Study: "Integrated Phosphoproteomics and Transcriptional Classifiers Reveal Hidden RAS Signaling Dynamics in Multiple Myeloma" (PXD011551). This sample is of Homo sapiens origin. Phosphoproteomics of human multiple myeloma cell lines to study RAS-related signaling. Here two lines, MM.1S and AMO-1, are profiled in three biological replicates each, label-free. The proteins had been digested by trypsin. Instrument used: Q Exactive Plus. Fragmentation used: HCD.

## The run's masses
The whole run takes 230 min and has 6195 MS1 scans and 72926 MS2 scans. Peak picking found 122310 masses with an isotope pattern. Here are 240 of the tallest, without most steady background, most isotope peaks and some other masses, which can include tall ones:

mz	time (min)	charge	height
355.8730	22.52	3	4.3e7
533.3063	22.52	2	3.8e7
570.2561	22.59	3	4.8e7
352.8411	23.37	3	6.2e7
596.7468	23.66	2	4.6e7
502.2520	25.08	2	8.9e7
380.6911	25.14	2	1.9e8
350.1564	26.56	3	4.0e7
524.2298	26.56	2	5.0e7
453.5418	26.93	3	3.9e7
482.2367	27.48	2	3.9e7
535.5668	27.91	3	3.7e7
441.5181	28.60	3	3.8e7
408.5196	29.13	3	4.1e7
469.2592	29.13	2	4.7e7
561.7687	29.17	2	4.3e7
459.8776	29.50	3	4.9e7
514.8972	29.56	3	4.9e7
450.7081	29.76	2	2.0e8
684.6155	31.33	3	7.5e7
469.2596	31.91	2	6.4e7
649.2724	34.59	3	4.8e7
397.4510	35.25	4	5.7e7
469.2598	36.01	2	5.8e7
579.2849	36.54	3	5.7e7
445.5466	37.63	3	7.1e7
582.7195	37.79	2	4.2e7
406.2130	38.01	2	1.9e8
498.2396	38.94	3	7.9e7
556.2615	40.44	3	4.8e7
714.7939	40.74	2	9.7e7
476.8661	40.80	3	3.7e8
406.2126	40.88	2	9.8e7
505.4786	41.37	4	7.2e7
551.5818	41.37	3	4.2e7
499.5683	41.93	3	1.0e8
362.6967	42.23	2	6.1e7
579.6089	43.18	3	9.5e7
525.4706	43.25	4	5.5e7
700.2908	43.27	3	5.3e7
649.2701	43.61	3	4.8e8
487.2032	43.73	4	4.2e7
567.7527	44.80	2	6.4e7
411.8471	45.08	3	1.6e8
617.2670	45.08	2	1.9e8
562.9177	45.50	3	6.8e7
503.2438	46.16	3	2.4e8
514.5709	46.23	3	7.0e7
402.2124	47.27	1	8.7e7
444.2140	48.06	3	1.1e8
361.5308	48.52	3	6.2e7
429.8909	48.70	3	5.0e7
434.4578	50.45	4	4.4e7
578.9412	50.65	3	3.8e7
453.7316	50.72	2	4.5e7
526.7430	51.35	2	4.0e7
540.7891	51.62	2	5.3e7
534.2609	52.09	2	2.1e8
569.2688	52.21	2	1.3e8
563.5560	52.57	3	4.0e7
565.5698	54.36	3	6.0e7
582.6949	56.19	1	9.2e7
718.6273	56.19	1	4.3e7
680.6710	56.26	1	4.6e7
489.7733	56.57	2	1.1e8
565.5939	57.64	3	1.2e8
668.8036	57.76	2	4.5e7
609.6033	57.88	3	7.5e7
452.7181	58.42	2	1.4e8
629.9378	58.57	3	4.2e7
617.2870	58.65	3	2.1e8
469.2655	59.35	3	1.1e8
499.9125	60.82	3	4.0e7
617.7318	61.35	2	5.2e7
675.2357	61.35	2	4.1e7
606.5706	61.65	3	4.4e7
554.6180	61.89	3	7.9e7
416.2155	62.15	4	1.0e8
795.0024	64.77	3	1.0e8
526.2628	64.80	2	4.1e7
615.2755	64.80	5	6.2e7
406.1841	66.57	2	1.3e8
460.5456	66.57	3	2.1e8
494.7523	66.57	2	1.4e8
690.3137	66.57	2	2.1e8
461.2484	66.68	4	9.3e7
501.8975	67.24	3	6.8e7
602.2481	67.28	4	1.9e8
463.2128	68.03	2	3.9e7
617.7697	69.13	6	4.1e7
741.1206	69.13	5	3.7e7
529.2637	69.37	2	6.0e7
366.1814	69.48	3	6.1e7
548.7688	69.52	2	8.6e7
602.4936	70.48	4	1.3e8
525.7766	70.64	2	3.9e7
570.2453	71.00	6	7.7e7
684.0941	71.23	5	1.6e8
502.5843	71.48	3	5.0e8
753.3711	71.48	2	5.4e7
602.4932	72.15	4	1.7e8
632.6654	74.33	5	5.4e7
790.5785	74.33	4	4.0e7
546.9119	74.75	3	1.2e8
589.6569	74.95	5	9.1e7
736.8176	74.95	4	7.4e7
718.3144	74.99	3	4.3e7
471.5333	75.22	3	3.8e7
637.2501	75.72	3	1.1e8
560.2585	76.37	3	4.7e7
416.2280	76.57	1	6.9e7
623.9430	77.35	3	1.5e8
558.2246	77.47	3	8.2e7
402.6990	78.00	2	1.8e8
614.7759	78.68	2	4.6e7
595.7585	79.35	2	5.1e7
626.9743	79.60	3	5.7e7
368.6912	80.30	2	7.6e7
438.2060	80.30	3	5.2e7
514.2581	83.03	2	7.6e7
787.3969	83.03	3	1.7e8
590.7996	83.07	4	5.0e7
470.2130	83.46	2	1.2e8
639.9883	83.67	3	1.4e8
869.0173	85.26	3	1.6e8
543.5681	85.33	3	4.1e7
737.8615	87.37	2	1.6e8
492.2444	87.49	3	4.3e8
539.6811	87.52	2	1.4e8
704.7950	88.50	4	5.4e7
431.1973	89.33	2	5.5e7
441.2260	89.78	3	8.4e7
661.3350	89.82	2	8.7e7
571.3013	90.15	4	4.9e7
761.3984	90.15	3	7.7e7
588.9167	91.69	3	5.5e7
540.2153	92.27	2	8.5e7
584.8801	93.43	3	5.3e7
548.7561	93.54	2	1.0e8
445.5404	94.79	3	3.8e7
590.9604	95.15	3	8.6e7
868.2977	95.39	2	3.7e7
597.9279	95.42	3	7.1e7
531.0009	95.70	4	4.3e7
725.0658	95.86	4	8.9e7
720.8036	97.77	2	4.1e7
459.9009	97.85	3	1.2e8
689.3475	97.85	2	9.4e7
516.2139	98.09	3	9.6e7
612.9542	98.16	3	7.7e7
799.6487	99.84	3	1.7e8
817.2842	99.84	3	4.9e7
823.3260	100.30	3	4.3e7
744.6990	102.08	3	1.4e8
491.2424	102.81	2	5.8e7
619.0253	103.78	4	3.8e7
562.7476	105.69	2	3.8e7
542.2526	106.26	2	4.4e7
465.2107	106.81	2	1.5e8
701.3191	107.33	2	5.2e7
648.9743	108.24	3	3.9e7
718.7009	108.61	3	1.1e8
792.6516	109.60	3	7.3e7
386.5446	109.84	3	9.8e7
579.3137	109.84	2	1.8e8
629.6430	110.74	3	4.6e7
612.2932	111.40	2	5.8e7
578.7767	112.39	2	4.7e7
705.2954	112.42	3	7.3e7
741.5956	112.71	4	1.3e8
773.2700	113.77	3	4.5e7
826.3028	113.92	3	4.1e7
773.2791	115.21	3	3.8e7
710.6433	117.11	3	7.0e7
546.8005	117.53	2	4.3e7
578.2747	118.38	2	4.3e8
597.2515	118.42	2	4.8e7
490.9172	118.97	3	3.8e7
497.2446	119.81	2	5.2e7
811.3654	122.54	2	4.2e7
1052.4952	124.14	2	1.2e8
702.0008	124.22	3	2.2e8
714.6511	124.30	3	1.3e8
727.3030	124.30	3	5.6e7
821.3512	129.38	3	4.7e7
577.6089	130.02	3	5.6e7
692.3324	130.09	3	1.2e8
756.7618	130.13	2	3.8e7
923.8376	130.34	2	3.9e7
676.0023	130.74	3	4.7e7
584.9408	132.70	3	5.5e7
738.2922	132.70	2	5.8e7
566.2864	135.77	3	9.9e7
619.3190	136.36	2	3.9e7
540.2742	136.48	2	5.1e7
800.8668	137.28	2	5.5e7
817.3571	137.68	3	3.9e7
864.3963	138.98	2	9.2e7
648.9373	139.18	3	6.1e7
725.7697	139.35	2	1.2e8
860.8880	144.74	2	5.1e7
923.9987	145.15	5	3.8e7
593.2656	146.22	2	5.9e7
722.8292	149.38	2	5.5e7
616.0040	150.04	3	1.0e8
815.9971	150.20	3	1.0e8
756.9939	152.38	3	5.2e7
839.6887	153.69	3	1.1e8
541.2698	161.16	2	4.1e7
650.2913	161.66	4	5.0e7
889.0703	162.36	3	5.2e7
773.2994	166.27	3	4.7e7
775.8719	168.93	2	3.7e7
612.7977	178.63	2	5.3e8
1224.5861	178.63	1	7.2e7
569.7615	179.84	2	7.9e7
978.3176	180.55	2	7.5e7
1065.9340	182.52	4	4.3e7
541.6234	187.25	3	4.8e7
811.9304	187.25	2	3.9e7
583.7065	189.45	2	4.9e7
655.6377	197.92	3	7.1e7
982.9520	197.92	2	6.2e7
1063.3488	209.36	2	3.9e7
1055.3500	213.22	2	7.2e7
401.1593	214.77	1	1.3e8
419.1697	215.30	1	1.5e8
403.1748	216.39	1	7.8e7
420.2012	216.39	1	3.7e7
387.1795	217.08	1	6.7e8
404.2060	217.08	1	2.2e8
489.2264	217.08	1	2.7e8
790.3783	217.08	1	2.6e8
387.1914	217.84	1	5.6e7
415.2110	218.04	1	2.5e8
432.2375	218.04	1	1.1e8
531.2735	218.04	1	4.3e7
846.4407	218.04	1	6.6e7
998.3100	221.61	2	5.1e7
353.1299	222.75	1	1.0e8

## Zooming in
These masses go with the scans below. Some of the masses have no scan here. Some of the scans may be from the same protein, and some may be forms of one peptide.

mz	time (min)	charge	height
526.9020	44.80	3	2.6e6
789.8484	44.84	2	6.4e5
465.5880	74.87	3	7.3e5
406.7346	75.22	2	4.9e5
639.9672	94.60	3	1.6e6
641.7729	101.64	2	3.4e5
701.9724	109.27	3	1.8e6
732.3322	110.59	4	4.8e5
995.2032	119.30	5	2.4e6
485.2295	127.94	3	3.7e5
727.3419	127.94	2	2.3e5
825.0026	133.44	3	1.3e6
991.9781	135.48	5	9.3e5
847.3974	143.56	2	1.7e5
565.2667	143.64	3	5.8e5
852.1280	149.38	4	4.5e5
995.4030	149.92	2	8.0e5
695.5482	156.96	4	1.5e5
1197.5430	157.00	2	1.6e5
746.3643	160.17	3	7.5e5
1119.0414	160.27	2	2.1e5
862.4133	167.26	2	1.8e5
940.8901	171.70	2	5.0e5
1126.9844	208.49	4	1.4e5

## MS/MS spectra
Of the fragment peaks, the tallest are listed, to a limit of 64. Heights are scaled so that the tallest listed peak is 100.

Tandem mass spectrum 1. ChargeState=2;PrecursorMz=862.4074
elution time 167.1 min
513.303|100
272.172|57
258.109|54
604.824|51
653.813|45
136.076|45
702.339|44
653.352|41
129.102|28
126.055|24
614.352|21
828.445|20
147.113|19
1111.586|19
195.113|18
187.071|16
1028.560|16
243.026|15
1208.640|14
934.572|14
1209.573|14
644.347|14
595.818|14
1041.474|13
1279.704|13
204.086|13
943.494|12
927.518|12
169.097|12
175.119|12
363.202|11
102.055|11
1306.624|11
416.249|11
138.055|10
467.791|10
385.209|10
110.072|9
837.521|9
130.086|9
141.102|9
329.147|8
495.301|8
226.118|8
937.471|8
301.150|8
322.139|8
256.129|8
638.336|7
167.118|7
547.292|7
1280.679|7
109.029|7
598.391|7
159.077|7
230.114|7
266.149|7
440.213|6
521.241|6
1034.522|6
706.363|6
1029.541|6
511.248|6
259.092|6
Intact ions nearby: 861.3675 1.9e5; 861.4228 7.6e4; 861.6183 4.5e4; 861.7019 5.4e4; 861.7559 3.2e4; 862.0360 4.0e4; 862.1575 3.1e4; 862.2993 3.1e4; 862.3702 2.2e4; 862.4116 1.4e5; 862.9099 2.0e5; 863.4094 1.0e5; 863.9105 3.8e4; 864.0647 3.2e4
Annotated peaks: 147.113 -> y(1) | 416.249 -> y(4) | 513.303 -> y(5) | 614.352 -> y(6) | 828.445 -> y(8) | 927.518 -> y(9) | 1028.560 -> y(10) | 187.071 -> b(2) | 258.109 -> b(3) | 329.147 -> b(4) | 129.102 -> y(1)-H2O | 130.086 -> y(1)-NH3 | 159.077 -> a(2) | 230.114 -> a(3) | 301.150 -> a(4)
Putative peptide: ADAAS[+79.9663]SLTVDVTPPTAK
Est. probability: 50%
Runners-up: ADAASS[+79.9663]LTVDVTPPTAK (35%)
Protein: Golgi reassembly-stacking protein 2 (GORASP2, Q9H8Y8)

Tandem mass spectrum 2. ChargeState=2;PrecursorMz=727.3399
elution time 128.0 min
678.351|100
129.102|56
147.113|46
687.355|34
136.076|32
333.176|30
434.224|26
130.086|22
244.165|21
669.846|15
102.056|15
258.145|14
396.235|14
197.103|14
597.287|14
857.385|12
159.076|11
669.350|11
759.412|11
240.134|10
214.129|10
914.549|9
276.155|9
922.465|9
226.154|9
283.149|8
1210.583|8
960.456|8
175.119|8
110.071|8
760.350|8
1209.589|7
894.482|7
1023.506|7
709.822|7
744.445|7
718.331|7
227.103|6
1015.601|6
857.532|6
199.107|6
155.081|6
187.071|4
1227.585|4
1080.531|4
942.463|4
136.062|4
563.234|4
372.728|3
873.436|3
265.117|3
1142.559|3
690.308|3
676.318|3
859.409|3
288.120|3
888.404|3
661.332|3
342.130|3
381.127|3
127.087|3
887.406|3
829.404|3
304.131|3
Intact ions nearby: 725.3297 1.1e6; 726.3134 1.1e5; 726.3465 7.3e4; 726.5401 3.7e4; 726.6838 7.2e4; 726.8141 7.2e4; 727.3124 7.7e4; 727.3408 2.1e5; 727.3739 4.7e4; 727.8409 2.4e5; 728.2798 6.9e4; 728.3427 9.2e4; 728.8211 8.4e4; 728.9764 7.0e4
Annotated peaks: 147.113 -> y(1) | 276.155 -> y(2) | 333.176 -> y(3) | 434.224 -> y(4) | 597.287 -> y(5) | 760.350 -> y(6) | 873.436 -> y(7) | 214.129 -> b(2) | 381.127 -> b(3) | 857.385 -> b(7) | 129.102 -> y(1)-H2O | 130.086 -> y(1)-NH3 | 258.145 -> y(2)-H2O | 942.463 -> y(8)-H2O | 690.308 -> y(11)-NH3^2+ | 197.103 -> b(2)-NH3 | 283.149 -> b(3)-H3PO4 | 396.235 -> b(4)-H3PO4 | 563.234 -> b(5)-H2O | 676.318 -> b(6)-H2O | 759.412 -> b(7)-H3PO4 | 1209.589 -> b(11)-H3PO4 | 678.351 -> p-H3PO4^2+ | 718.331 -> p-H2O^2+ | 159.076 -> internal-TG | 187.071 -> internal-GE | 265.117 -> internal-YT | 288.120 -> internal-TGE | 102.056 -> E immonium | 136.076 -> Y immonium | 1210.583 -> b(11)-H3PO4 isotope
Putative peptide: GRS[+79.9663]ISLYYTGEK
Est. probability: 99%
Runners-up: none close
Protein: Nucleolin (NCL, P19338)

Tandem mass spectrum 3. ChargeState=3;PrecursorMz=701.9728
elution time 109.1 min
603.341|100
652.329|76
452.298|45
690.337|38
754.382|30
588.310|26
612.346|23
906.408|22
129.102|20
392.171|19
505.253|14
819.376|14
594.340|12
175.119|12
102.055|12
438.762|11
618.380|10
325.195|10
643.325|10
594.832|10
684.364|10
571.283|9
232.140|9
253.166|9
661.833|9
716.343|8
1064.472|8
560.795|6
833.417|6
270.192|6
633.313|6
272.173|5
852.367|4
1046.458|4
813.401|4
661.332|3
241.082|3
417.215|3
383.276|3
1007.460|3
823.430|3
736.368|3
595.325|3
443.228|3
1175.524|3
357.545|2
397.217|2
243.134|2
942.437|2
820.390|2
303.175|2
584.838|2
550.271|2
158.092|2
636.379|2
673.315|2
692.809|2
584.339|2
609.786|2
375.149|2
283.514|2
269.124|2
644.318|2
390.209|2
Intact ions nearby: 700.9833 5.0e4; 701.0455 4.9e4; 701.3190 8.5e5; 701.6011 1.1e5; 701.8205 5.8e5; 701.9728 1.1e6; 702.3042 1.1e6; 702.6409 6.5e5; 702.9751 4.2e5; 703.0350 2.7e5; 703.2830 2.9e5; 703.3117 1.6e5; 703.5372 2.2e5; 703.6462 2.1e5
Annotated peaks: 175.119 -> y(1) | 232.140 -> y(2) | 392.171 -> y(3) | 505.253 -> y(4) | 633.313 -> y(5) | 690.337 -> y(6) | 819.376 -> y(7) | 906.408 -> y(8) | 1007.460 -> y(9) | 1064.472 -> y(10) | 158.092 -> y(1)-NH3 | 1046.458 -> y(10)-H2O | 443.228 -> b(5)-H3PO4 | 571.283 -> b(7)-H3PO4 | 684.364 -> b(8)-H3PO4 | 375.149 -> internal-EGTS | 102.055 -> E immonium
Putative peptide: S[+79.9663]SKSAGALEEGTSEGQLC[+57.0215]GR
Est. probability: 45%
Runners-up: SSKS[+79.9663]AGALEEGTSEGQLC[+57.0215]GR (30%); SS[+79.9663]KSAGALEEGTSEGQLC[+57.0215]GR (20%)
Protein: Armadillo repeat-containing protein 10 (ARMC10, Q8N2F6)

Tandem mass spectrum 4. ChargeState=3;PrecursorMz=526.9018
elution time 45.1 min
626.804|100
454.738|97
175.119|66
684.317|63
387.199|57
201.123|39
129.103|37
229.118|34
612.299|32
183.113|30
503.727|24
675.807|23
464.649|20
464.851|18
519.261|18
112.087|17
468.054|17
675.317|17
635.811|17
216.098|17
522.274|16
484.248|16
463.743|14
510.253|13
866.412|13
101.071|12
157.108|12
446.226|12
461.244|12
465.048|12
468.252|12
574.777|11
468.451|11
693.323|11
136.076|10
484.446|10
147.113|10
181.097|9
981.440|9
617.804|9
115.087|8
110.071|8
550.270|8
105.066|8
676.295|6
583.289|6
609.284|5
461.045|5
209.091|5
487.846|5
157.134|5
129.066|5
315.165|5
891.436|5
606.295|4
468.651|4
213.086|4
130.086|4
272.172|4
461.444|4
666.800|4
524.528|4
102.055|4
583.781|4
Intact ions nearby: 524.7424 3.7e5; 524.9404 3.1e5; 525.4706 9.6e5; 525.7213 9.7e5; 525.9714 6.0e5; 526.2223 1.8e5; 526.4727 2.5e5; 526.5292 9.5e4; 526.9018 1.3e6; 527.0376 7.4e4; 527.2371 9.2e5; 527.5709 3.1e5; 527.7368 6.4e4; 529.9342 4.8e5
Annotated peaks: 175.119 -> y(1) | 387.199 -> y(3) | 503.727 -> y(8)^2+ | 229.118 -> b(2) | 157.108 -> y(1)-H2O | 454.738 -> y(8)-H3PO4^2+ | 519.261 -> y(9)-H3PO4^2+ | 583.289 -> y(10)-H3PO4^2+ | 626.804 -> y(11)-H3PO4^2+ | 684.317 -> y(12)-H3PO4^2+ | 201.123 -> a(2) | 213.086 -> internal-PD | 216.098 -> internal-SQ | 101.071 -> Q immonium | 102.055 -> E immonium | 112.087 -> R-NH3 immonium
Putative peptide: LDSQEPGRQT[+79.9663]PDR
Est. probability: 98%
Runners-up: none close
Protein: Uncharacterized protein CXorf38 (CXorf38, Q8TB03)

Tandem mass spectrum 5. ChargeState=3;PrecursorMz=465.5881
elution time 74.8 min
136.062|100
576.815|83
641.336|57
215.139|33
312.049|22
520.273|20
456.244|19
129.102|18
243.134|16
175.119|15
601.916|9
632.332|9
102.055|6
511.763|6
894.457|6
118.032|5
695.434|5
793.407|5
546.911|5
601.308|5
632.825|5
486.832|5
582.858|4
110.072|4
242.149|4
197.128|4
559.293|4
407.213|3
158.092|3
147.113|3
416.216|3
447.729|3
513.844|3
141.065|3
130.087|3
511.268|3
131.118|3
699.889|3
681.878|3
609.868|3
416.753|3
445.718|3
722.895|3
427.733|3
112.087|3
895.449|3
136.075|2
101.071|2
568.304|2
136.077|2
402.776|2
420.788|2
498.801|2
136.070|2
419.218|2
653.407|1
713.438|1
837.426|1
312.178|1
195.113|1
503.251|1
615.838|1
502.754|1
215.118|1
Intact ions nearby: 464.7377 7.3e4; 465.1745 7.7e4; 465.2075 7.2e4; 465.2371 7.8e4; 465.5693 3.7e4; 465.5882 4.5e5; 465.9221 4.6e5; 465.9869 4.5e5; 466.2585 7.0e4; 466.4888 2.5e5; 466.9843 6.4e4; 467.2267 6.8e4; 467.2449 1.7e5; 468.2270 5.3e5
Annotated peaks: 175.119 -> y(1) | 601.308 -> y(6) | 427.733 -> y(8)^2+ | 456.244 -> y(9)^2+ | 520.273 -> y(10)^2+ | 576.815 -> y(11)^2+ | 641.336 -> y(12)^2+ | 243.134 -> b(2) | 158.092 -> y(1)-NH3 | 837.426 -> y(8)-NH3 | 419.218 -> y(8)-NH3^2+ | 894.457 -> y(9)-NH3 | 447.729 -> y(9)-NH3^2+ | 511.268 -> y(10)-H2O^2+ | 511.763 -> y(10)-NH3^2+ | 568.304 -> y(11)-NH3^2+ | 632.332 -> y(12)-H2O^2+ | 632.825 -> y(12)-NH3^2+ | 215.139 -> a(2) | 242.149 -> internal-LQ | 101.071 -> Q immonium | 102.055 -> E immonium | 112.087 -> R-NH3 immonium
Putative peptide: LELQGPRGSPNAR
Est. probability: 99%
Runners-up: none close
Protein: Nucleolin (NCL, P19338)

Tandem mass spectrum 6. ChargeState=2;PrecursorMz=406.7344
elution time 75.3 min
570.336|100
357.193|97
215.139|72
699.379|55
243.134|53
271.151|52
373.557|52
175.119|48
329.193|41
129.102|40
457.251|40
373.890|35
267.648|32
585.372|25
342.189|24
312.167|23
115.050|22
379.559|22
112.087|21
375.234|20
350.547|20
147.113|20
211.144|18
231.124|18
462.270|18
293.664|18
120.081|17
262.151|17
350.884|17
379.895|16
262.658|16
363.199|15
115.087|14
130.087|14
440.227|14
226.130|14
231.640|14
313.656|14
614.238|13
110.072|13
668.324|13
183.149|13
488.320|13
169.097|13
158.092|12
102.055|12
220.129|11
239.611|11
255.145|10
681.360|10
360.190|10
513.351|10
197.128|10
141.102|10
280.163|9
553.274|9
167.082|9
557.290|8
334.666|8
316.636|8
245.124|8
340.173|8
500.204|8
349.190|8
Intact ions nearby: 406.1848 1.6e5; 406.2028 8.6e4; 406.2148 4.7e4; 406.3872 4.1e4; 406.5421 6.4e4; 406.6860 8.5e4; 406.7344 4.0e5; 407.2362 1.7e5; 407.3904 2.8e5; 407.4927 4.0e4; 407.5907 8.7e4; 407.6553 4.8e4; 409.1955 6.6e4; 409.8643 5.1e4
Annotated peaks: 175.119 -> y(1) | 329.193 -> y(3) | 457.251 -> y(4) | 570.336 -> y(5) | 699.379 -> y(6) | 243.134 -> b(2) | 158.092 -> y(1)-NH3 | 255.145 -> y(2)-NH3 | 312.167 -> y(3)-NH3 | 440.227 -> y(4)-NH3 | 215.139 -> a(2) | 102.055 -> E immonium | 112.087 -> R-NH3 immonium
Putative peptide: LELQGPR
Est. probability: 95%
Runners-up: none close
Protein: Nucleolin (NCL, P19338) (or a close relative)

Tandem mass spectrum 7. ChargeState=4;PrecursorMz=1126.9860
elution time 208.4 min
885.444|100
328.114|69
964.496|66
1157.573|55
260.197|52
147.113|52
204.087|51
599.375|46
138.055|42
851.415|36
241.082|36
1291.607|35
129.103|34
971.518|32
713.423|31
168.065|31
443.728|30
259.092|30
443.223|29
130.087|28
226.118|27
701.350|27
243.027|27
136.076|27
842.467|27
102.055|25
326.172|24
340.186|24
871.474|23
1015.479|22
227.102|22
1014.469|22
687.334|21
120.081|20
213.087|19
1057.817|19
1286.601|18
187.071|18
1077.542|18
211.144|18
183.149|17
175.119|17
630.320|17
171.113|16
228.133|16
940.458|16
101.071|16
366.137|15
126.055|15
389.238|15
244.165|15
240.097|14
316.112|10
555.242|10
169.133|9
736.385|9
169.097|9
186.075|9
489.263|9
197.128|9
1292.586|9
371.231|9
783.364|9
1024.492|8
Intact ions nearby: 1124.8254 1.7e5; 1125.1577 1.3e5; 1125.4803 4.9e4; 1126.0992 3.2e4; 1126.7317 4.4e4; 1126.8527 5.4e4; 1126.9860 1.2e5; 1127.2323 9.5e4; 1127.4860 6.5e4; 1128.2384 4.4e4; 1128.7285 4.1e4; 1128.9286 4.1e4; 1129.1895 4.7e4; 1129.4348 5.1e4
Annotated peaks: 147.113 -> y(1) | 260.197 -> y(2) | 389.238 -> y(3) | 599.375 -> y(5) | 713.423 -> y(6) | 842.467 -> y(7) | 971.518 -> y(8) | 1157.573 -> y(10) | 1286.601 -> y(11) | 197.128 -> b(2) | 326.172 -> b(3) | 736.385 -> b(7) | 851.415 -> b(8) | 964.496 -> b(9) | 1291.607 -> b(12) | 129.103 -> y(1)-H2O | 130.087 -> y(1)-NH3 | 371.231 -> y(3)-H2O | 169.133 -> a(2) | 316.112 -> internal-EEG | 328.114 -> internal-PDD | 340.186 -> internal-PLE | 555.242 -> internal-PDDLN | 102.055 -> E immonium
Putative peptide: VPEPEALDLPDDLNLDSEDKN[+0.9840]GGEDT[+79.9663]DNEEGEEENPLEIK via the M+1 peak
Est. probability: 40%
Runners-up: VPEPEALDLPDDLNLDS[+79.9663]EDKNGGEDTDNEEGEEENPLEIK via the M+2 peak (25%); VPEPEALDLPDDLNLDSEDKNGGEDT[+79.9663]DNEEGEEENPLEIK via the M+2 peak (10%); VPEPEALDLPDDLNLDSEDKNGGEDT[+79.9663]DN[+0.9840]EEGEEENPLEIK via the M+1 peak (10%)
Protein: Midasin (MDN1, Q9NU22), if the peptide is right

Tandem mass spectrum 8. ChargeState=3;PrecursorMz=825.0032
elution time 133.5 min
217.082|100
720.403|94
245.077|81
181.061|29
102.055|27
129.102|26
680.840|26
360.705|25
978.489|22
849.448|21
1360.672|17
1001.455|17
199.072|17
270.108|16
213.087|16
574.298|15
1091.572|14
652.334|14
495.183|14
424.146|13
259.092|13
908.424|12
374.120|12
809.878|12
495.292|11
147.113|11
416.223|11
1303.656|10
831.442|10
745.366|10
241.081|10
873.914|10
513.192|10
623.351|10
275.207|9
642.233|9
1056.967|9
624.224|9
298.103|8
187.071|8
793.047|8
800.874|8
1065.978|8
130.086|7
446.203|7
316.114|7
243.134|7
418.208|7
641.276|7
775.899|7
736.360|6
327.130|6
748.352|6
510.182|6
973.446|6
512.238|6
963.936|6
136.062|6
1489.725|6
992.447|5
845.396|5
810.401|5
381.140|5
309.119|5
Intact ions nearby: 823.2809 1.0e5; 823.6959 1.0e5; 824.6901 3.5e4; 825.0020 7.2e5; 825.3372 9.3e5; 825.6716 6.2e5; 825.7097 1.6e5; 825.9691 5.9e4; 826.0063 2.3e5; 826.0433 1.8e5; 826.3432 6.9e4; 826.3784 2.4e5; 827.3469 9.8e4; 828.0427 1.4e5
Annotated peaks: 147.113 -> y(1) | 275.207 -> y(2) | 495.292 -> y(4) | 623.351 -> y(6) | 720.403 -> y(7) | 360.705 -> y(7)^2+ | 849.448 -> y(8) | 978.489 -> y(9) | 1091.572 -> y(10) | 1303.656 -> y(12) | 652.334 -> y(12)^2+ | 1360.672 -> y(13) | 680.840 -> y(13)^2+ | 1489.725 -> y(14) | 745.366 -> y(14)^2+ | 809.878 -> y(15)^2+ | 845.396 -> y(16)^2+ | 873.914 -> y(17)^2+ | 245.077 -> b(2) | 374.120 -> b(3) | 129.102 -> y(1)-H2O | 130.086 -> y(1)-NH3 | 831.442 -> y(8)-H2O | 416.223 -> y(8)-H2O^2+ | 736.360 -> y(14)-H2O^2+ | 800.874 -> y(15)-H2O^2+ | 908.424 -> y(18)-H3PO4^2+ | 1001.455 -> y(20)-H3PO4^2+ | 1065.978 -> y(21)-H3PO4^2+ | 217.082 -> a(2) | 187.071 -> internal-EG | 213.087 -> internal-PD | 241.081 -> internal-EE-H2O | 243.134 -> internal-LE | 259.092 -> internal-EE | 270.108 -> internal-GPD | 298.103 -> internal-EEG-H2O | 316.114 -> internal-EEG | 446.203 -> internal-PGAGY | 574.298 -> internal-PGAGYK | 102.055 -> E immonium
Putative peptide: DEEGES[+79.9663]GAEEGPDLEEPGAGYKK
Est. probability: 99%
Runners-up: none close
Protein: Histone deacetylase 5 (HDAC5, Q9UQL6)

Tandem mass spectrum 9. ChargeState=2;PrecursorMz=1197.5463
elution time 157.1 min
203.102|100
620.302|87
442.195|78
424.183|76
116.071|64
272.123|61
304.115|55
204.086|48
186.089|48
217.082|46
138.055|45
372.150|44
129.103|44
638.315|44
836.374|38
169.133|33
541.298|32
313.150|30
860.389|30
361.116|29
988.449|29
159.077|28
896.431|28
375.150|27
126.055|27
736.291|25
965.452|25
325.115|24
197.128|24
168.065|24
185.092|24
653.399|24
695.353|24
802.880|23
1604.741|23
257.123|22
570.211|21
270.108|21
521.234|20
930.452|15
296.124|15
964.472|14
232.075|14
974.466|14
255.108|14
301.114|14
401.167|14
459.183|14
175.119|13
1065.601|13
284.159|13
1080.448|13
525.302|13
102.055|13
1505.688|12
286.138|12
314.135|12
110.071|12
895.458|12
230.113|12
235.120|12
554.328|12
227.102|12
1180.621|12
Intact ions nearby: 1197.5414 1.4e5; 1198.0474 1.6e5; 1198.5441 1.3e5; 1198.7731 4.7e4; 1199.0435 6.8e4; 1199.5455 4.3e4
Annotated peaks: 116.071 -> y(1) | 203.102 -> y(2) | 272.123 -> b(3) | 736.291 -> b(7) | 1080.448 -> b(10) | 1505.688 -> b(15) | 1604.741 -> b(16) | 802.880 -> b(16)^2+ | 860.389 -> b(17)^2+ | 988.449 -> b(20)^2+ | 185.092 -> y(2)-H2O | 314.135 -> y(3)-H2O | 401.167 -> y(4)-H2O | 442.195 -> b(5)-H3PO4 | 638.315 -> b(7)-H3PO4 | 129.103 -> a(2) | 230.113 -> internal-SAA | 257.123 -> internal-ANA | 284.159 -> internal-PVS | 286.138 -> internal-AVD | 301.114 -> internal-DAN | 304.115 -> internal-SES | 372.150 -> internal-DANA | 375.150 -> internal-ASES | 525.302 -> internal-PVSAAV | 541.298 -> internal-PVSEK | 102.055 -> E immonium
Putative peptide: VGDST[+79.9663]PVSEKPVSAAVDANASESP
Est. probability: 55%
Runners-up: VGDS[+79.9663]TPVSEKPVSAAVDANASESP (30%)
Protein: Golgi reassembly-stacking protein 2 (GORASP2, Q9H8Y8)

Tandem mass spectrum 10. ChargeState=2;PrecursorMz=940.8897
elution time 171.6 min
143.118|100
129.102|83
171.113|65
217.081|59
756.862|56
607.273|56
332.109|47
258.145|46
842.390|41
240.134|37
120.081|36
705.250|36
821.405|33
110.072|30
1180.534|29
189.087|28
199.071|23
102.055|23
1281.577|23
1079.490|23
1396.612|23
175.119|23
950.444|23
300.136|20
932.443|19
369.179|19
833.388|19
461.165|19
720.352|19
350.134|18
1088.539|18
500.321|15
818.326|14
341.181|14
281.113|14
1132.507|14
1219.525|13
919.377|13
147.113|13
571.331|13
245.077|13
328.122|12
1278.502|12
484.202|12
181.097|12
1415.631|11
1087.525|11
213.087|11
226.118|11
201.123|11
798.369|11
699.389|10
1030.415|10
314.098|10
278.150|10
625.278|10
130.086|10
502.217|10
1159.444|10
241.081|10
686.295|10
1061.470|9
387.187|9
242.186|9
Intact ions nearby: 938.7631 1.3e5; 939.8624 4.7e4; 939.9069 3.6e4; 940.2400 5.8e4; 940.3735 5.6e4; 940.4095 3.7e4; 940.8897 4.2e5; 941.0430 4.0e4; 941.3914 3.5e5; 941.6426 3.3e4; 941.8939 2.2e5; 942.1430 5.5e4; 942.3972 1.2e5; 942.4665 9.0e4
Annotated peaks: 281.113 -> y(2) | 705.250 -> y(5) | 818.326 -> y(6) | 919.377 -> y(7) | 1278.502 -> y(10) | 171.113 -> b(2) | 258.145 -> b(3) | 387.187 -> b(4) | 502.217 -> b(5) | 350.134 -> y(3)-H3PO4 | 607.273 -> y(5)-H3PO4 | 720.352 -> y(6)-H3PO4 | 821.405 -> y(7)-H3PO4 | 950.444 -> y(8)-H3PO4 | 1030.415 -> y(8)-H2O | 1079.490 -> y(9)-H3PO4 | 1159.444 -> y(9)-H2O | 1180.534 -> y(10)-H3PO4 | 1281.577 -> y(11)-H3PO4 | 1396.612 -> y(12)-H3PO4 | 240.134 -> b(3)-H2O | 369.179 -> b(4)-H2O | 484.202 -> b(5)-H2O | 686.295 -> b(7)-H2O | 1415.631 -> b(13)-H2O | 143.118 -> a(2) | 189.087 -> internal-SE-CO | 199.071 -> internal-SE-H2O | 201.123 -> internal-LS | 217.081 -> internal-SE | 242.186 -> internal-LK | 245.077 -> internal-ED | 314.098 -> internal-SED-H2O | 332.109 -> internal-SED | 102.055 -> E immonium | 120.081 -> F immonium
Putative peptide: GLSEDTTEETLKES[+79.9663]FD
Est. probability: 99%
Runners-up: none close
Protein: Nucleolin (NCL, P19338)

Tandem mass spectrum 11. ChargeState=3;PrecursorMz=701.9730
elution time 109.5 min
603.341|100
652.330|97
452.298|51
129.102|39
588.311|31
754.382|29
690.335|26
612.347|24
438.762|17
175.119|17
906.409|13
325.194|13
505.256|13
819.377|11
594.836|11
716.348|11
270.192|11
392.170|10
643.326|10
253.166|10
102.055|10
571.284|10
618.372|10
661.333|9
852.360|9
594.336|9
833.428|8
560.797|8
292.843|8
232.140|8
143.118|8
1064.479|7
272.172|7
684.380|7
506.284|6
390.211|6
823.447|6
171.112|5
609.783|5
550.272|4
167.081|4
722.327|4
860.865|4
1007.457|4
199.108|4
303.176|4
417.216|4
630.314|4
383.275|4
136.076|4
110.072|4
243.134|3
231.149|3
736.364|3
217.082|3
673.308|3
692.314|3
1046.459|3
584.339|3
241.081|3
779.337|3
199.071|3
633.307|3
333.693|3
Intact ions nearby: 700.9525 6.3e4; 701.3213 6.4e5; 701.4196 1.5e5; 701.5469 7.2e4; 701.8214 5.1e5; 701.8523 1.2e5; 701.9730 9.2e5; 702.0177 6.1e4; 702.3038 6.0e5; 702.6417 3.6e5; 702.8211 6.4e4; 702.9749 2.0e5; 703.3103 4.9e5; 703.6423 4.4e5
Annotated peaks: 175.119 -> y(1) | 232.140 -> y(2) | 392.170 -> y(3) | 505.256 -> y(4) | 633.307 -> y(5) | 690.335 -> y(6) | 819.377 -> y(7) | 906.409 -> y(8) | 1007.457 -> y(9) | 1064.479 -> y(10) | 673.308 -> y(6)-NH3 | 1046.459 -> y(10)-H2O | 571.284 -> b(7)-H3PO4 | 102.055 -> E immonium
Putative peptide: S[+79.9663]SKSAGALEEGTSEGQLC[+57.0215]GR
Est. probability: 55%
Runners-up: SSKS[+79.9663]AGALEEGTSEGQLC[+57.0215]GR (25%); SS[+79.9663]KSAGALEEGTSEGQLC[+57.0215]GR (15%)
Protein: Armadillo repeat-containing protein 10 (ARMC10, Q8N2F6)

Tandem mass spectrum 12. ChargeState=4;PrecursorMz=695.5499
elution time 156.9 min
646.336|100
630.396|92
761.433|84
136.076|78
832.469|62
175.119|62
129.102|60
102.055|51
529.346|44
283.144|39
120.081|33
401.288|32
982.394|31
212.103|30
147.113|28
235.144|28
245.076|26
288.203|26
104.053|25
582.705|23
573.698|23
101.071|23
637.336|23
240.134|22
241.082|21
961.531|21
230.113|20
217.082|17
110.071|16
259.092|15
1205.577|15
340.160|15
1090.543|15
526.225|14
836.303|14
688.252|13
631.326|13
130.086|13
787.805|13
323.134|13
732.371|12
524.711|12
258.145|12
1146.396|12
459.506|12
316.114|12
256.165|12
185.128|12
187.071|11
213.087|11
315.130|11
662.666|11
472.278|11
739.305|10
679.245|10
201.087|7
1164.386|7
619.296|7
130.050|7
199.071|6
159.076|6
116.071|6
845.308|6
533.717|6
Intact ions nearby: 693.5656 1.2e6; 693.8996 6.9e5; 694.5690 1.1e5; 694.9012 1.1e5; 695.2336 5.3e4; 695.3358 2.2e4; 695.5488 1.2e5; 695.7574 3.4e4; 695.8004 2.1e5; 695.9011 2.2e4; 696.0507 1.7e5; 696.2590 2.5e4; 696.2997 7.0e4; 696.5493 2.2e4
Annotated peaks: 175.119 -> y(1) | 288.203 -> y(2) | 401.288 -> y(3) | 529.346 -> y(4) | 630.396 -> y(5) | 761.433 -> y(6) | 832.469 -> y(7) | 1090.543 -> y(9) | 1205.577 -> y(10) | 258.145 -> b(2) | 582.705 -> b(9)^2+ | 688.252 -> b(11)^2+ | 787.805 -> b(13)^2+ | 845.308 -> b(14)^2+ | 240.134 -> b(2)-H2O | 1146.396 -> b(9)-H2O | 533.717 -> b(9)-H3PO4^2+ | 573.698 -> b(9)-H2O^2+ | 679.245 -> b(11)-H2O^2+ | 836.303 -> b(14)-H2O^2+ | 102.055 -> a(1) | 159.076 -> internal-AD-CO | 187.071 -> internal-AD | 201.087 -> internal-EA | 212.103 -> internal-PN | 213.087 -> internal-DP | 217.082 -> internal-DE-CO | 230.113 -> internal-TQ | 241.082 -> internal-EE-H2O | 245.076 -> internal-DE | 259.092 -> internal-EE | 315.130 -> internal-QAD | 316.114 -> internal-ADE | 340.160 -> internal-PNQ | 526.225 -> internal-PNQAD | 101.071 -> Q immonium | 104.053 -> M immonium | 110.071 -> H immonium
Putative peptide: EKDS[+79.9663]PHM[+15.9949]QDPNQADEEAMTQIIR
Est. probability: 99%
Runners-up: none close
Protein: Nuclear transcription factor Y subunit alpha (NFYA, P23511)

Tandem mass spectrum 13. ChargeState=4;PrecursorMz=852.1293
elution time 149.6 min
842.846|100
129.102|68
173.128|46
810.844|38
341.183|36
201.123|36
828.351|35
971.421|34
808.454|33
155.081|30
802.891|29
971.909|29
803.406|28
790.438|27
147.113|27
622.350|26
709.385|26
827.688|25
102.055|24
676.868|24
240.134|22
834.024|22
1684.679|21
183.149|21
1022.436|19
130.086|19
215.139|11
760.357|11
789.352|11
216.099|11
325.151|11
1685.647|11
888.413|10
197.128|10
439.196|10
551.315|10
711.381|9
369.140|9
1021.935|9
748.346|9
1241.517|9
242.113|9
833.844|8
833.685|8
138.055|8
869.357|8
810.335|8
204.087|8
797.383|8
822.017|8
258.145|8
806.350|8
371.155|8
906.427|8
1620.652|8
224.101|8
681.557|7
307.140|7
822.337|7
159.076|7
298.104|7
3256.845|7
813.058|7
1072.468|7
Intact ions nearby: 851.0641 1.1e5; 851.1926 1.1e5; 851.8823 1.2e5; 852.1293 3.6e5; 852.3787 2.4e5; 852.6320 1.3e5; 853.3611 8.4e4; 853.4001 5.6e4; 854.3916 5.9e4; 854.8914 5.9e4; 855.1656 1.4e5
Annotated peaks: 147.113 -> y(1) | 869.357 -> y(7) | 1684.679 -> y(15) | 842.846 -> y(15)^2+ | 971.421 -> y(18)^2+ | 1021.935 -> y(19)^2+ | 833.685 -> y(24)^3+ | 201.123 -> b(2) | 258.145 -> b(3) | 906.427 -> b(9) | 129.102 -> y(1)-H2O | 130.086 -> y(1)-NH3 | 810.844 -> y(15)-CH4SO^2+ | 833.844 -> y(15)-H2O^2+ | 1241.517 -> y(24)-NH3^2+ | 240.134 -> b(3)-H2O | 341.183 -> b(4)-H3PO4 | 551.315 -> b(6)-H3PO4 | 622.350 -> b(7)-H3PO4 | 709.385 -> b(8)-H3PO4 | 789.352 -> b(8)-H2O | 808.454 -> b(9)-H3PO4 | 888.413 -> b(9)-H2O | 173.128 -> a(2) | 155.081 -> internal-PG | 159.076 -> internal-AS | 197.128 -> internal-VP | 216.099 -> internal-TN | 224.101 -> internal-PGS-H2O | 242.113 -> internal-PGS | 371.155 -> internal-PGSE | 102.055 -> E immonium | 834.024 -> y(24)^3+ isotope | 1022.436 -> y(19)^2+ isotope
Putative peptide: TVGT[+79.9663]PIASVPGSTNTGTVPGSEKDSDSM[+15.9949]ETEEK via the M+1 peak
Est. probability: 80%
Runners-up: TVGT[+79.9663]PIASVPGSTN[+0.9840]TGTVPGSEKDSDSM[+15.9949]ETEEK (5%)
Protein: 26S proteasome non-ATPase regulatory subunit 1 (PSMD1, Q99460)

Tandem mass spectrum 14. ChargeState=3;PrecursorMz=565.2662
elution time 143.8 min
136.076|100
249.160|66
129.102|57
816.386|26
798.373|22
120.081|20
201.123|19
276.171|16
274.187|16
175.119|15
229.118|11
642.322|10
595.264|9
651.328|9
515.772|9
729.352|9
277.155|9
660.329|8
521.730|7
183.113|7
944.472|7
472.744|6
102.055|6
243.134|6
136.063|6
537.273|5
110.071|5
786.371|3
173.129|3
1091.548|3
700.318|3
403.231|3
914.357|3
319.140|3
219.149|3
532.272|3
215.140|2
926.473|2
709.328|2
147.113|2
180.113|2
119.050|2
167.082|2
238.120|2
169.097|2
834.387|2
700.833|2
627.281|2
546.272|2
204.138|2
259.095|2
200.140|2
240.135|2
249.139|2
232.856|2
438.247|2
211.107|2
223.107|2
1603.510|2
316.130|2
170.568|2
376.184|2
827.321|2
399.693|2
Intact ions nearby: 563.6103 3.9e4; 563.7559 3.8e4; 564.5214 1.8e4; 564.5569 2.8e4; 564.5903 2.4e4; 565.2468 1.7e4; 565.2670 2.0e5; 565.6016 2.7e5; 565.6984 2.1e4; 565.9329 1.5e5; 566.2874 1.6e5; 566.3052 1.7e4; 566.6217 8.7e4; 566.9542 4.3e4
Annotated peaks: 175.119 -> y(1) | 274.187 -> y(2) | 403.231 -> y(3) | 532.272 -> y(4) | 660.329 -> y(5) | 827.321 -> y(6) | 914.357 -> y(7) | 521.730 -> y(8)^2+ | 595.264 -> y(9)^2+ | 709.328 -> y(11)^2+ | 277.155 -> b(2) | 642.322 -> y(5)-H2O | 729.352 -> y(6)-H3PO4 | 816.386 -> y(7)-H3PO4 | 944.472 -> y(8)-H3PO4 | 472.744 -> y(8)-H3PO4^2+ | 1091.548 -> y(9)-H3PO4 | 546.272 -> y(9)-H3PO4^2+ | 700.318 -> y(11)-H2O^2+ | 249.160 -> a(2) | 201.123 -> internal-EV-CO | 211.107 -> internal-EV-H2O | 215.140 -> internal-IE-CO | 229.118 -> internal-EV | 243.134 -> internal-IE | 259.095 -> internal-EE | 276.171 -> internal-FK | 376.184 -> internal-EVF | 102.055 -> E immonium | 120.081 -> F immonium | 136.076 -> Y immonium
Putative peptide: YIEVFKSS[+79.9663]QEEVR
Est. probability: 95%
Runners-up: YIEVFKS[+79.9663]SQEEVR (5%)
Protein: Heterogeneous nuclear ribonucleoprotein F (HNRNPF, P52597)

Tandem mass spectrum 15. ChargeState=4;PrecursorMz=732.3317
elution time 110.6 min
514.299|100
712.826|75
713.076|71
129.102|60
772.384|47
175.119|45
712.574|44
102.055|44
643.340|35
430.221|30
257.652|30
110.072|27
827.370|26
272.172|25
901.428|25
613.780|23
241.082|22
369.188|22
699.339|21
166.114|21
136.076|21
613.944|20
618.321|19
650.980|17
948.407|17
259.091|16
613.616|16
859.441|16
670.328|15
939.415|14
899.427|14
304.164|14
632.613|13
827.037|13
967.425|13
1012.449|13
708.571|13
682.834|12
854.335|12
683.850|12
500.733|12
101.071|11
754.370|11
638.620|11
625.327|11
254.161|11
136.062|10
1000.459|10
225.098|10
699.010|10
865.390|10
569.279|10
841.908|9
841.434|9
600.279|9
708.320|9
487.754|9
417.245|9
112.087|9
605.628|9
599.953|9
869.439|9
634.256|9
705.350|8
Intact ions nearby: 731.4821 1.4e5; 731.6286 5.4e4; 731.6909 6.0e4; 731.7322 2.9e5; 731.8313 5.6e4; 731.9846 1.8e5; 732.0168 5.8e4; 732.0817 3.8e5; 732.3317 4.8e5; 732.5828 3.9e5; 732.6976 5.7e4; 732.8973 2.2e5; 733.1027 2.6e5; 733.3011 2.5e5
Annotated peaks: 175.119 -> y(1) | 304.164 -> y(2) | 417.245 -> y(3) | 514.299 -> y(4) | 257.652 -> y(4)^2+ | 643.340 -> y(5) | 772.384 -> y(6) | 901.428 -> y(7) | 859.441 -> b(8) | 430.221 -> b(8)^2+ | 948.407 -> b(17)^2+ | 632.613 -> b(17)^3+ | 1012.449 -> b(18)^2+ | 625.327 -> y(5)-H2O | 754.370 -> y(6)-H2O | 841.908 -> b(16)-H3PO4^2+ | 899.427 -> b(17)-H3PO4^2+ | 939.415 -> b(17)-H2O^2+ | 101.071 -> Q immonium | 102.055 -> E immonium | 112.087 -> R-NH3 immonium
Putative peptide: KVSM[+15.9949]GKPDPLRDS[+79.9663]GTDDQEEEPLER via the M+2 peak
Est. probability: 60%
Runners-up: KVSM[+15.9949]GKPDPLRDSGT[+79.9663]DDQEEEPLER via the M+2 peak (25%)
Protein: Ribonuclease H2 subunit C (RNASEH2C, Q8TDP1)

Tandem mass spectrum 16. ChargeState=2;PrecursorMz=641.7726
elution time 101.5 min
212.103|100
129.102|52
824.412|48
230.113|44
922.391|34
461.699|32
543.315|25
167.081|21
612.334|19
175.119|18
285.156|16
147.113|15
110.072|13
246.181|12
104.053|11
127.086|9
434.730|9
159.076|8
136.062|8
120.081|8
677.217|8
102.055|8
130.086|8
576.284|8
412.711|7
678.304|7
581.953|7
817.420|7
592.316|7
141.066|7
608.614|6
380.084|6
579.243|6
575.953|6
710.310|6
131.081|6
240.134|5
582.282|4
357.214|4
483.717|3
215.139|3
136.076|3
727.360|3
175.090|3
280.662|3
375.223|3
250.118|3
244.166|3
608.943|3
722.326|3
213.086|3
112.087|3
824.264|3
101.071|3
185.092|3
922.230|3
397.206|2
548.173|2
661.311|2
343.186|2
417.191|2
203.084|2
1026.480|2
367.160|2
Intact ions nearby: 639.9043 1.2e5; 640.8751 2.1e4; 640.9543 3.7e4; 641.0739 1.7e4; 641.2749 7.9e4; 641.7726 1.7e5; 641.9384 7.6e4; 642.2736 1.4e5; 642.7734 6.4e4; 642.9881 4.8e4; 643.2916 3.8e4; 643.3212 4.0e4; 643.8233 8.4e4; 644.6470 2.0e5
Annotated peaks: 147.113 -> y(1) | 246.181 -> y(2) | 375.223 -> y(3) | 543.315 -> y(5) | 710.310 -> y(6) | 922.391 -> y(8) | 461.699 -> y(8)^2+ | 159.076 -> b(2) | 230.113 -> b(3) | 129.102 -> y(1)-H2O | 130.086 -> y(1)-NH3 | 357.214 -> y(3)-H2O | 612.334 -> y(6)-H3PO4 | 727.360 -> y(7)-H3PO4 | 824.412 -> y(8)-H3PO4 | 412.711 -> y(8)-H3PO4^2+ | 141.066 -> b(2)-H2O | 212.103 -> b(3)-H2O | 131.081 -> a(2) | 175.090 -> internal-AM-CO | 185.092 -> internal-PD-CO | 203.084 -> internal-AM | 213.086 -> internal-PD | 380.084 -> internal-PDS[+79.9663] | 397.206 -> internal-PAEV | 548.173 -> internal-PDS[+79.9663]PA | 677.217 -> internal-PDS[+79.9663]PAE | 102.055 -> E immonium | 104.053 -> M immonium
Putative peptide: ASAMPDS[+79.9663]PAEVK
Est. probability: 99%
Runners-up: none close
Protein: Protein CBFA2T3 (CBFA2T3, O75081)

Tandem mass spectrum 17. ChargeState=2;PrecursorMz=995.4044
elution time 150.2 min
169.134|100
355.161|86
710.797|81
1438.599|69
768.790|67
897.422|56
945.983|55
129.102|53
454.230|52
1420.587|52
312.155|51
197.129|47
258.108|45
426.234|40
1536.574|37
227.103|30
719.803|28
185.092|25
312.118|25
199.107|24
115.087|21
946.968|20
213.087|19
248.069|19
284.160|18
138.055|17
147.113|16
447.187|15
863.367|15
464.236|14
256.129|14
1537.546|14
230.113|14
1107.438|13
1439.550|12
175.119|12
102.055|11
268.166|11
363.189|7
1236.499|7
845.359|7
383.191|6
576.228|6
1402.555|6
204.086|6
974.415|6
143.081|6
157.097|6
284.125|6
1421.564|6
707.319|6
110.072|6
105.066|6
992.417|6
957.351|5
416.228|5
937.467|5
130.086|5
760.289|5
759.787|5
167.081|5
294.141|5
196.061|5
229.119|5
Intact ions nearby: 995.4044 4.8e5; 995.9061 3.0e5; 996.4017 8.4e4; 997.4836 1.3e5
Annotated peaks: 147.113 -> y(1) | 363.189 -> y(3) | 464.236 -> y(4) | 707.319 -> y(6) | 1536.574 -> y(13) | 768.790 -> y(13)^2+ | 143.081 -> b(2) | 258.108 -> b(3) | 355.161 -> b(4) | 454.230 -> b(5) | 129.102 -> y(1)-H2O | 130.086 -> y(1)-NH3 | 863.367 -> y(8)-H3PO4 | 992.417 -> y(9)-H3PO4 | 1107.438 -> y(10)-H3PO4 | 1438.599 -> y(13)-H3PO4 | 719.803 -> y(13)-H3PO4^2+ | 759.787 -> y(13)-H2O^2+ | 115.087 -> a(2) | 230.113 -> a(3) | 426.234 -> a(5) | 284.125 -> internal-ADP | 284.160 -> internal-VPS | 312.155 -> internal-DPV | 383.191 -> internal-ADPV | 447.187 -> internal-PSFD | 576.228 -> internal-PSFDE | 102.055 -> E immonium | 760.289 -> y(13)-H2O^2+ isotope
Putative peptide: AADPVPSFDESS[+79.9663]QDTSEK
Est. probability: 50%
Runners-up: AADPVPSFDES[+79.9663]SQDTSEK (45%)
Protein: ATPase family AAA domain-containing protein 5 (ATAD5, Q96QE3)

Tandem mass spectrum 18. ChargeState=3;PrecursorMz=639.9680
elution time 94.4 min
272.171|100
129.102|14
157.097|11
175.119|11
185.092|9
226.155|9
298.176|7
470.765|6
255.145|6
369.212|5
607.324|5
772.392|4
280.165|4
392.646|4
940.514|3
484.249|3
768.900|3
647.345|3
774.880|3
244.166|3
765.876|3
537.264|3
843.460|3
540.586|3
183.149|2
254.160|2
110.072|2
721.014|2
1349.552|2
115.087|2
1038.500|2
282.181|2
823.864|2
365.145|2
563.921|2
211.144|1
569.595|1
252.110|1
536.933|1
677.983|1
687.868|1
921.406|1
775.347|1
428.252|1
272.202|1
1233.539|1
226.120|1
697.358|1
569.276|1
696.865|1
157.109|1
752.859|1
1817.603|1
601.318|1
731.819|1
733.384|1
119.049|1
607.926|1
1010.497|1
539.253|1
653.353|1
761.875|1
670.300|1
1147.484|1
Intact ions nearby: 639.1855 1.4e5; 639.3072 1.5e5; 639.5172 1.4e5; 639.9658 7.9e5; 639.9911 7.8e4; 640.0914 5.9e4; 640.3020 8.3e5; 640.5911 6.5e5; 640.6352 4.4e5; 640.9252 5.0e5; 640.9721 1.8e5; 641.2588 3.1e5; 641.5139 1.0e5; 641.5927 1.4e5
Annotated peaks: 175.119 -> y(1) | 272.171 -> y(2) | 484.249 -> y(4) | 775.347 -> y(14)^2+ | 185.092 -> b(2) | 298.176 -> b(3) | 369.212 -> b(4) | 1038.500 -> b(11) | 823.864 -> b(16)^2+ | 157.109 -> y(1)-H2O | 254.160 -> y(2)-H2O | 255.145 -> y(2)-NH3 | 761.875 -> y(15)-H3PO4^2+ | 280.165 -> b(3)-H2O | 569.276 -> b(6)-H2O | 774.880 -> b(16)-H3PO4^2+ | 157.097 -> a(2) | 183.149 -> internal-PL-CO | 211.144 -> internal-PL | 282.181 -> internal-PLA | 110.072 -> H immonium
Putative peptide: SPLAMSHASGVKTS[+79.9663]PDPR
Est. probability: 70%
Runners-up: SPLAMSHASGVKT[+79.9663]SPDPR (15%)
Protein: Lysine-rich nucleolar protein 1 (KNOP1, Q1ED39)

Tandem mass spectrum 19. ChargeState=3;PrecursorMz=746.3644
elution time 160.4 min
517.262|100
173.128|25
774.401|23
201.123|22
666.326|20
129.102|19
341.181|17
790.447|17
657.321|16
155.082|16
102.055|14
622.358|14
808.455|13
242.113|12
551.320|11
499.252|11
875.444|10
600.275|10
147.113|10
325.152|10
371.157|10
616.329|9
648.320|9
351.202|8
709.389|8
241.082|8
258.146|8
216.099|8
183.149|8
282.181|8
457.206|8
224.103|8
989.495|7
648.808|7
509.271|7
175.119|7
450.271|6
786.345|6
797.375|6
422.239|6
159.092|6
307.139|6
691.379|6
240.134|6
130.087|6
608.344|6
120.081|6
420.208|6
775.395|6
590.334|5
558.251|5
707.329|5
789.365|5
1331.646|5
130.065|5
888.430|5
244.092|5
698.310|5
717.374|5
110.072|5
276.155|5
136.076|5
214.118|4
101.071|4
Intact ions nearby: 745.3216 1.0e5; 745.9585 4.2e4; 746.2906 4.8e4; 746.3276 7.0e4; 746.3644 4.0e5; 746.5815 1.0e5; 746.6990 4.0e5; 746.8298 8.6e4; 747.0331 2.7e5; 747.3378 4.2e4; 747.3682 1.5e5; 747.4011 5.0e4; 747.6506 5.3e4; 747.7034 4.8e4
Annotated peaks: 147.113 -> y(1) | 276.155 -> y(2) | 420.208 -> y(4) | 517.262 -> y(5) | 616.329 -> y(6) | 717.374 -> y(7) | 774.401 -> y(8) | 875.444 -> y(9) | 989.495 -> y(10) | 1331.646 -> y(14) | 666.326 -> y(14)^2+ | 201.123 -> b(2) | 258.146 -> b(3) | 129.102 -> y(1)-H2O | 130.087 -> y(1)-NH3 | 499.252 -> y(5)-H2O | 657.321 -> y(14)-H2O^2+ | 240.134 -> b(3)-H2O | 341.181 -> b(4)-H3PO4 | 551.320 -> b(6)-H3PO4 | 622.358 -> b(7)-H3PO4 | 709.389 -> b(8)-H3PO4 | 789.365 -> b(8)-H2O | 808.455 -> b(9)-H3PO4 | 888.430 -> b(9)-H2O | 173.128 -> a(2) | 155.082 -> internal-PG | 216.099 -> internal-TN | 224.103 -> internal-PGS-H2O | 242.113 -> internal-PGS | 282.181 -> internal-PIA | 371.157 -> internal-PGSE | 457.206 -> internal-PGSTN | 558.251 -> internal-PGSTNT | 102.055 -> E immonium
Putative peptide: TVGT[+79.9663]PIASVPGSTNTGTVPGSEK
Est. probability: 95%
Runners-up: none close
Protein: 26S proteasome non-ATPase regulatory subunit 1 (PSMD1, Q99460)

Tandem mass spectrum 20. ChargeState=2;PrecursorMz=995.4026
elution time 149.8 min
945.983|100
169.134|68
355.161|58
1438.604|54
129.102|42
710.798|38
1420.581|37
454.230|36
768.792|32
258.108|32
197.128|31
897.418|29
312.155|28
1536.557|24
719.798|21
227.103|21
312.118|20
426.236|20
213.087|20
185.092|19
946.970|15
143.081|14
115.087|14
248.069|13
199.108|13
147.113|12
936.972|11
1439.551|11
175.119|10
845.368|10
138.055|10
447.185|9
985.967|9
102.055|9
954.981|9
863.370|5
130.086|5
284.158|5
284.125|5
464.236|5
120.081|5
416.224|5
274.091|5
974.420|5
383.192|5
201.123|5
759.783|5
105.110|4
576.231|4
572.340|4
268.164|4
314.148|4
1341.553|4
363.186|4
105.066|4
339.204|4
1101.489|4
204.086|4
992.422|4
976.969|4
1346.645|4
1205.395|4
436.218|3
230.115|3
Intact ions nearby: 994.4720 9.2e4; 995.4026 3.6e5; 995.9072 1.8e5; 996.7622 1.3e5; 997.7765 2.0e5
Annotated peaks: 147.113 -> y(1) | 363.186 -> y(3) | 464.236 -> y(4) | 768.792 -> y(13)^2+ | 143.081 -> b(2) | 258.108 -> b(3) | 355.161 -> b(4) | 454.230 -> b(5) | 129.102 -> y(1)-H2O | 130.086 -> y(1)-NH3 | 863.370 -> y(8)-H3PO4 | 992.422 -> y(9)-H3PO4 | 1341.553 -> y(12)-H3PO4 | 1438.604 -> y(13)-H3PO4 | 719.798 -> y(13)-H3PO4^2+ | 759.783 -> y(13)-H2O^2+ | 436.218 -> b(5)-H2O | 115.087 -> a(2) | 230.115 -> a(3) | 426.236 -> a(5) | 284.125 -> internal-ADP | 284.158 -> internal-VPS | 312.155 -> internal-DPV | 383.192 -> internal-ADPV | 447.185 -> internal-PSFD | 576.231 -> internal-PSFDE | 102.055 -> E immonium | 120.081 -> F immonium
Putative peptide: AADPVPSFDESS[+79.9663]QDTSEK
Est. probability: 50%
Runners-up: AADPVPSFDES[+79.9663]SQDTSEK (40%)
Protein: ATPase family AAA domain-containing protein 5 (ATAD5, Q96QE3)

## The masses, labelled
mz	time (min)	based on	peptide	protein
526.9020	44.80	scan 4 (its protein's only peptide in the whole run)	LDSQEPGRQT[+79.9663]PDR	CXorf38 (rests on one peptide)
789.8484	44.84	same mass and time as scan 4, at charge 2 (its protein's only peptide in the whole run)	LDSQEPGRQT[+79.9663]PDR	CXorf38 (rests on one peptide)
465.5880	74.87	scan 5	LELQGPRGSPNAR	NCL
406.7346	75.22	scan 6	LELQGPR	NCL (or a close relative)
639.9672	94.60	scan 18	SPLAMSHASGVKTS[+79.9663]PDPR (site uncertain)	KNOP1
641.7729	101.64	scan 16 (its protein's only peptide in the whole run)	ASAMPDS[+79.9663]PAEVK	CBFA2T3 (rests on one peptide)
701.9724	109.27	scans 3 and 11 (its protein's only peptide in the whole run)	S[+79.9663]SKSAGALEEGTSEGQLC[+57.0215]GR (site uncertain)	ARMC10 (rests on one peptide)
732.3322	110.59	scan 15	KVSM[+15.9949]GKPDPLRDS[+79.9663]GTDDQEEEPLER via the M+2 peak (site uncertain)	RNASEH2C
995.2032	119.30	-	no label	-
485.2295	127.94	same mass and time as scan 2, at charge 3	GRS[+79.9663]ISLYYTGEK	NCL
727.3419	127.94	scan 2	GRS[+79.9663]ISLYYTGEK	NCL
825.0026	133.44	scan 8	DEEGES[+79.9663]GAEEGPDLEEPGAGYKK	HDAC5
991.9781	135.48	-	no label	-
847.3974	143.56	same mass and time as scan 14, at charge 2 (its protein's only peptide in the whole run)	YIEVFKSS[+79.9663]QEEVR (site uncertain)	HNRNPF (rests on one peptide)
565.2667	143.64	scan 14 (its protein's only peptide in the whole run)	YIEVFKSS[+79.9663]QEEVR (site uncertain)	HNRNPF (rests on one peptide)
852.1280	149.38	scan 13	TVGT[+79.9663]PIASVPGSTNTGTVPGSEKDSDSM[+15.9949]ETEEK via the M+1 peak (uncertain)	PSMD1
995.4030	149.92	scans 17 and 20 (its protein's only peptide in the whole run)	AADPVPSFDESS[+79.9663]QDTSEK (site uncertain)	ATAD5 (rests on one peptide)
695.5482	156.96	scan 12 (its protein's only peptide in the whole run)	EKDS[+79.9663]PHM[+15.9949]QDPNQADEEAMTQIIR	NFYA (rests on one peptide)
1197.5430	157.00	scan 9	VGDST[+79.9663]PVSEKPVSAAVDANASESP (site uncertain)	GORASP2
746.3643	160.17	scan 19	TVGT[+79.9663]PIASVPGSTNTGTVPGSEK	PSMD1
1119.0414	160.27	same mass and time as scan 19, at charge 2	TVGT[+79.9663]PIASVPGSTNTGTVPGSEK	PSMD1
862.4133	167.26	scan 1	ADAAS[+79.9663]SLTVDVTPPTAK (site uncertain)	GORASP2
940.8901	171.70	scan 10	GLSEDTTEETLKES[+79.9663]FD	NCL
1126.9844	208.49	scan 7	VPEPEALDLPDDLNLDSEDKN[+0.9840]GGEDT[+79.9663]DNEEGEEENPLEIK via the M+1 peak (only a guess)	MDN1, if the peptide is right

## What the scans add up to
- Scans 1 and 9: 2 peptides of Golgi reassembly-stacking protein 2 (GORASP2, Q9H8Y8). These scans cover residues 404-420 and 429-452 of its 452 residues.
- Scans 2, 5, 6 and 10: 4 peptides of Nucleolin (NCL, P19338). These scans cover residues 456-467, 555-567 and 578-593 of its 710 residues. 1 of the peptides could also come from a close relative.
- Scans 13 and 19: 2 peptides of 26S proteasome non-ATPase regulatory subunit 1 (PSMD1, Q99460). These scans cover residues 270-302 of its 953 residues.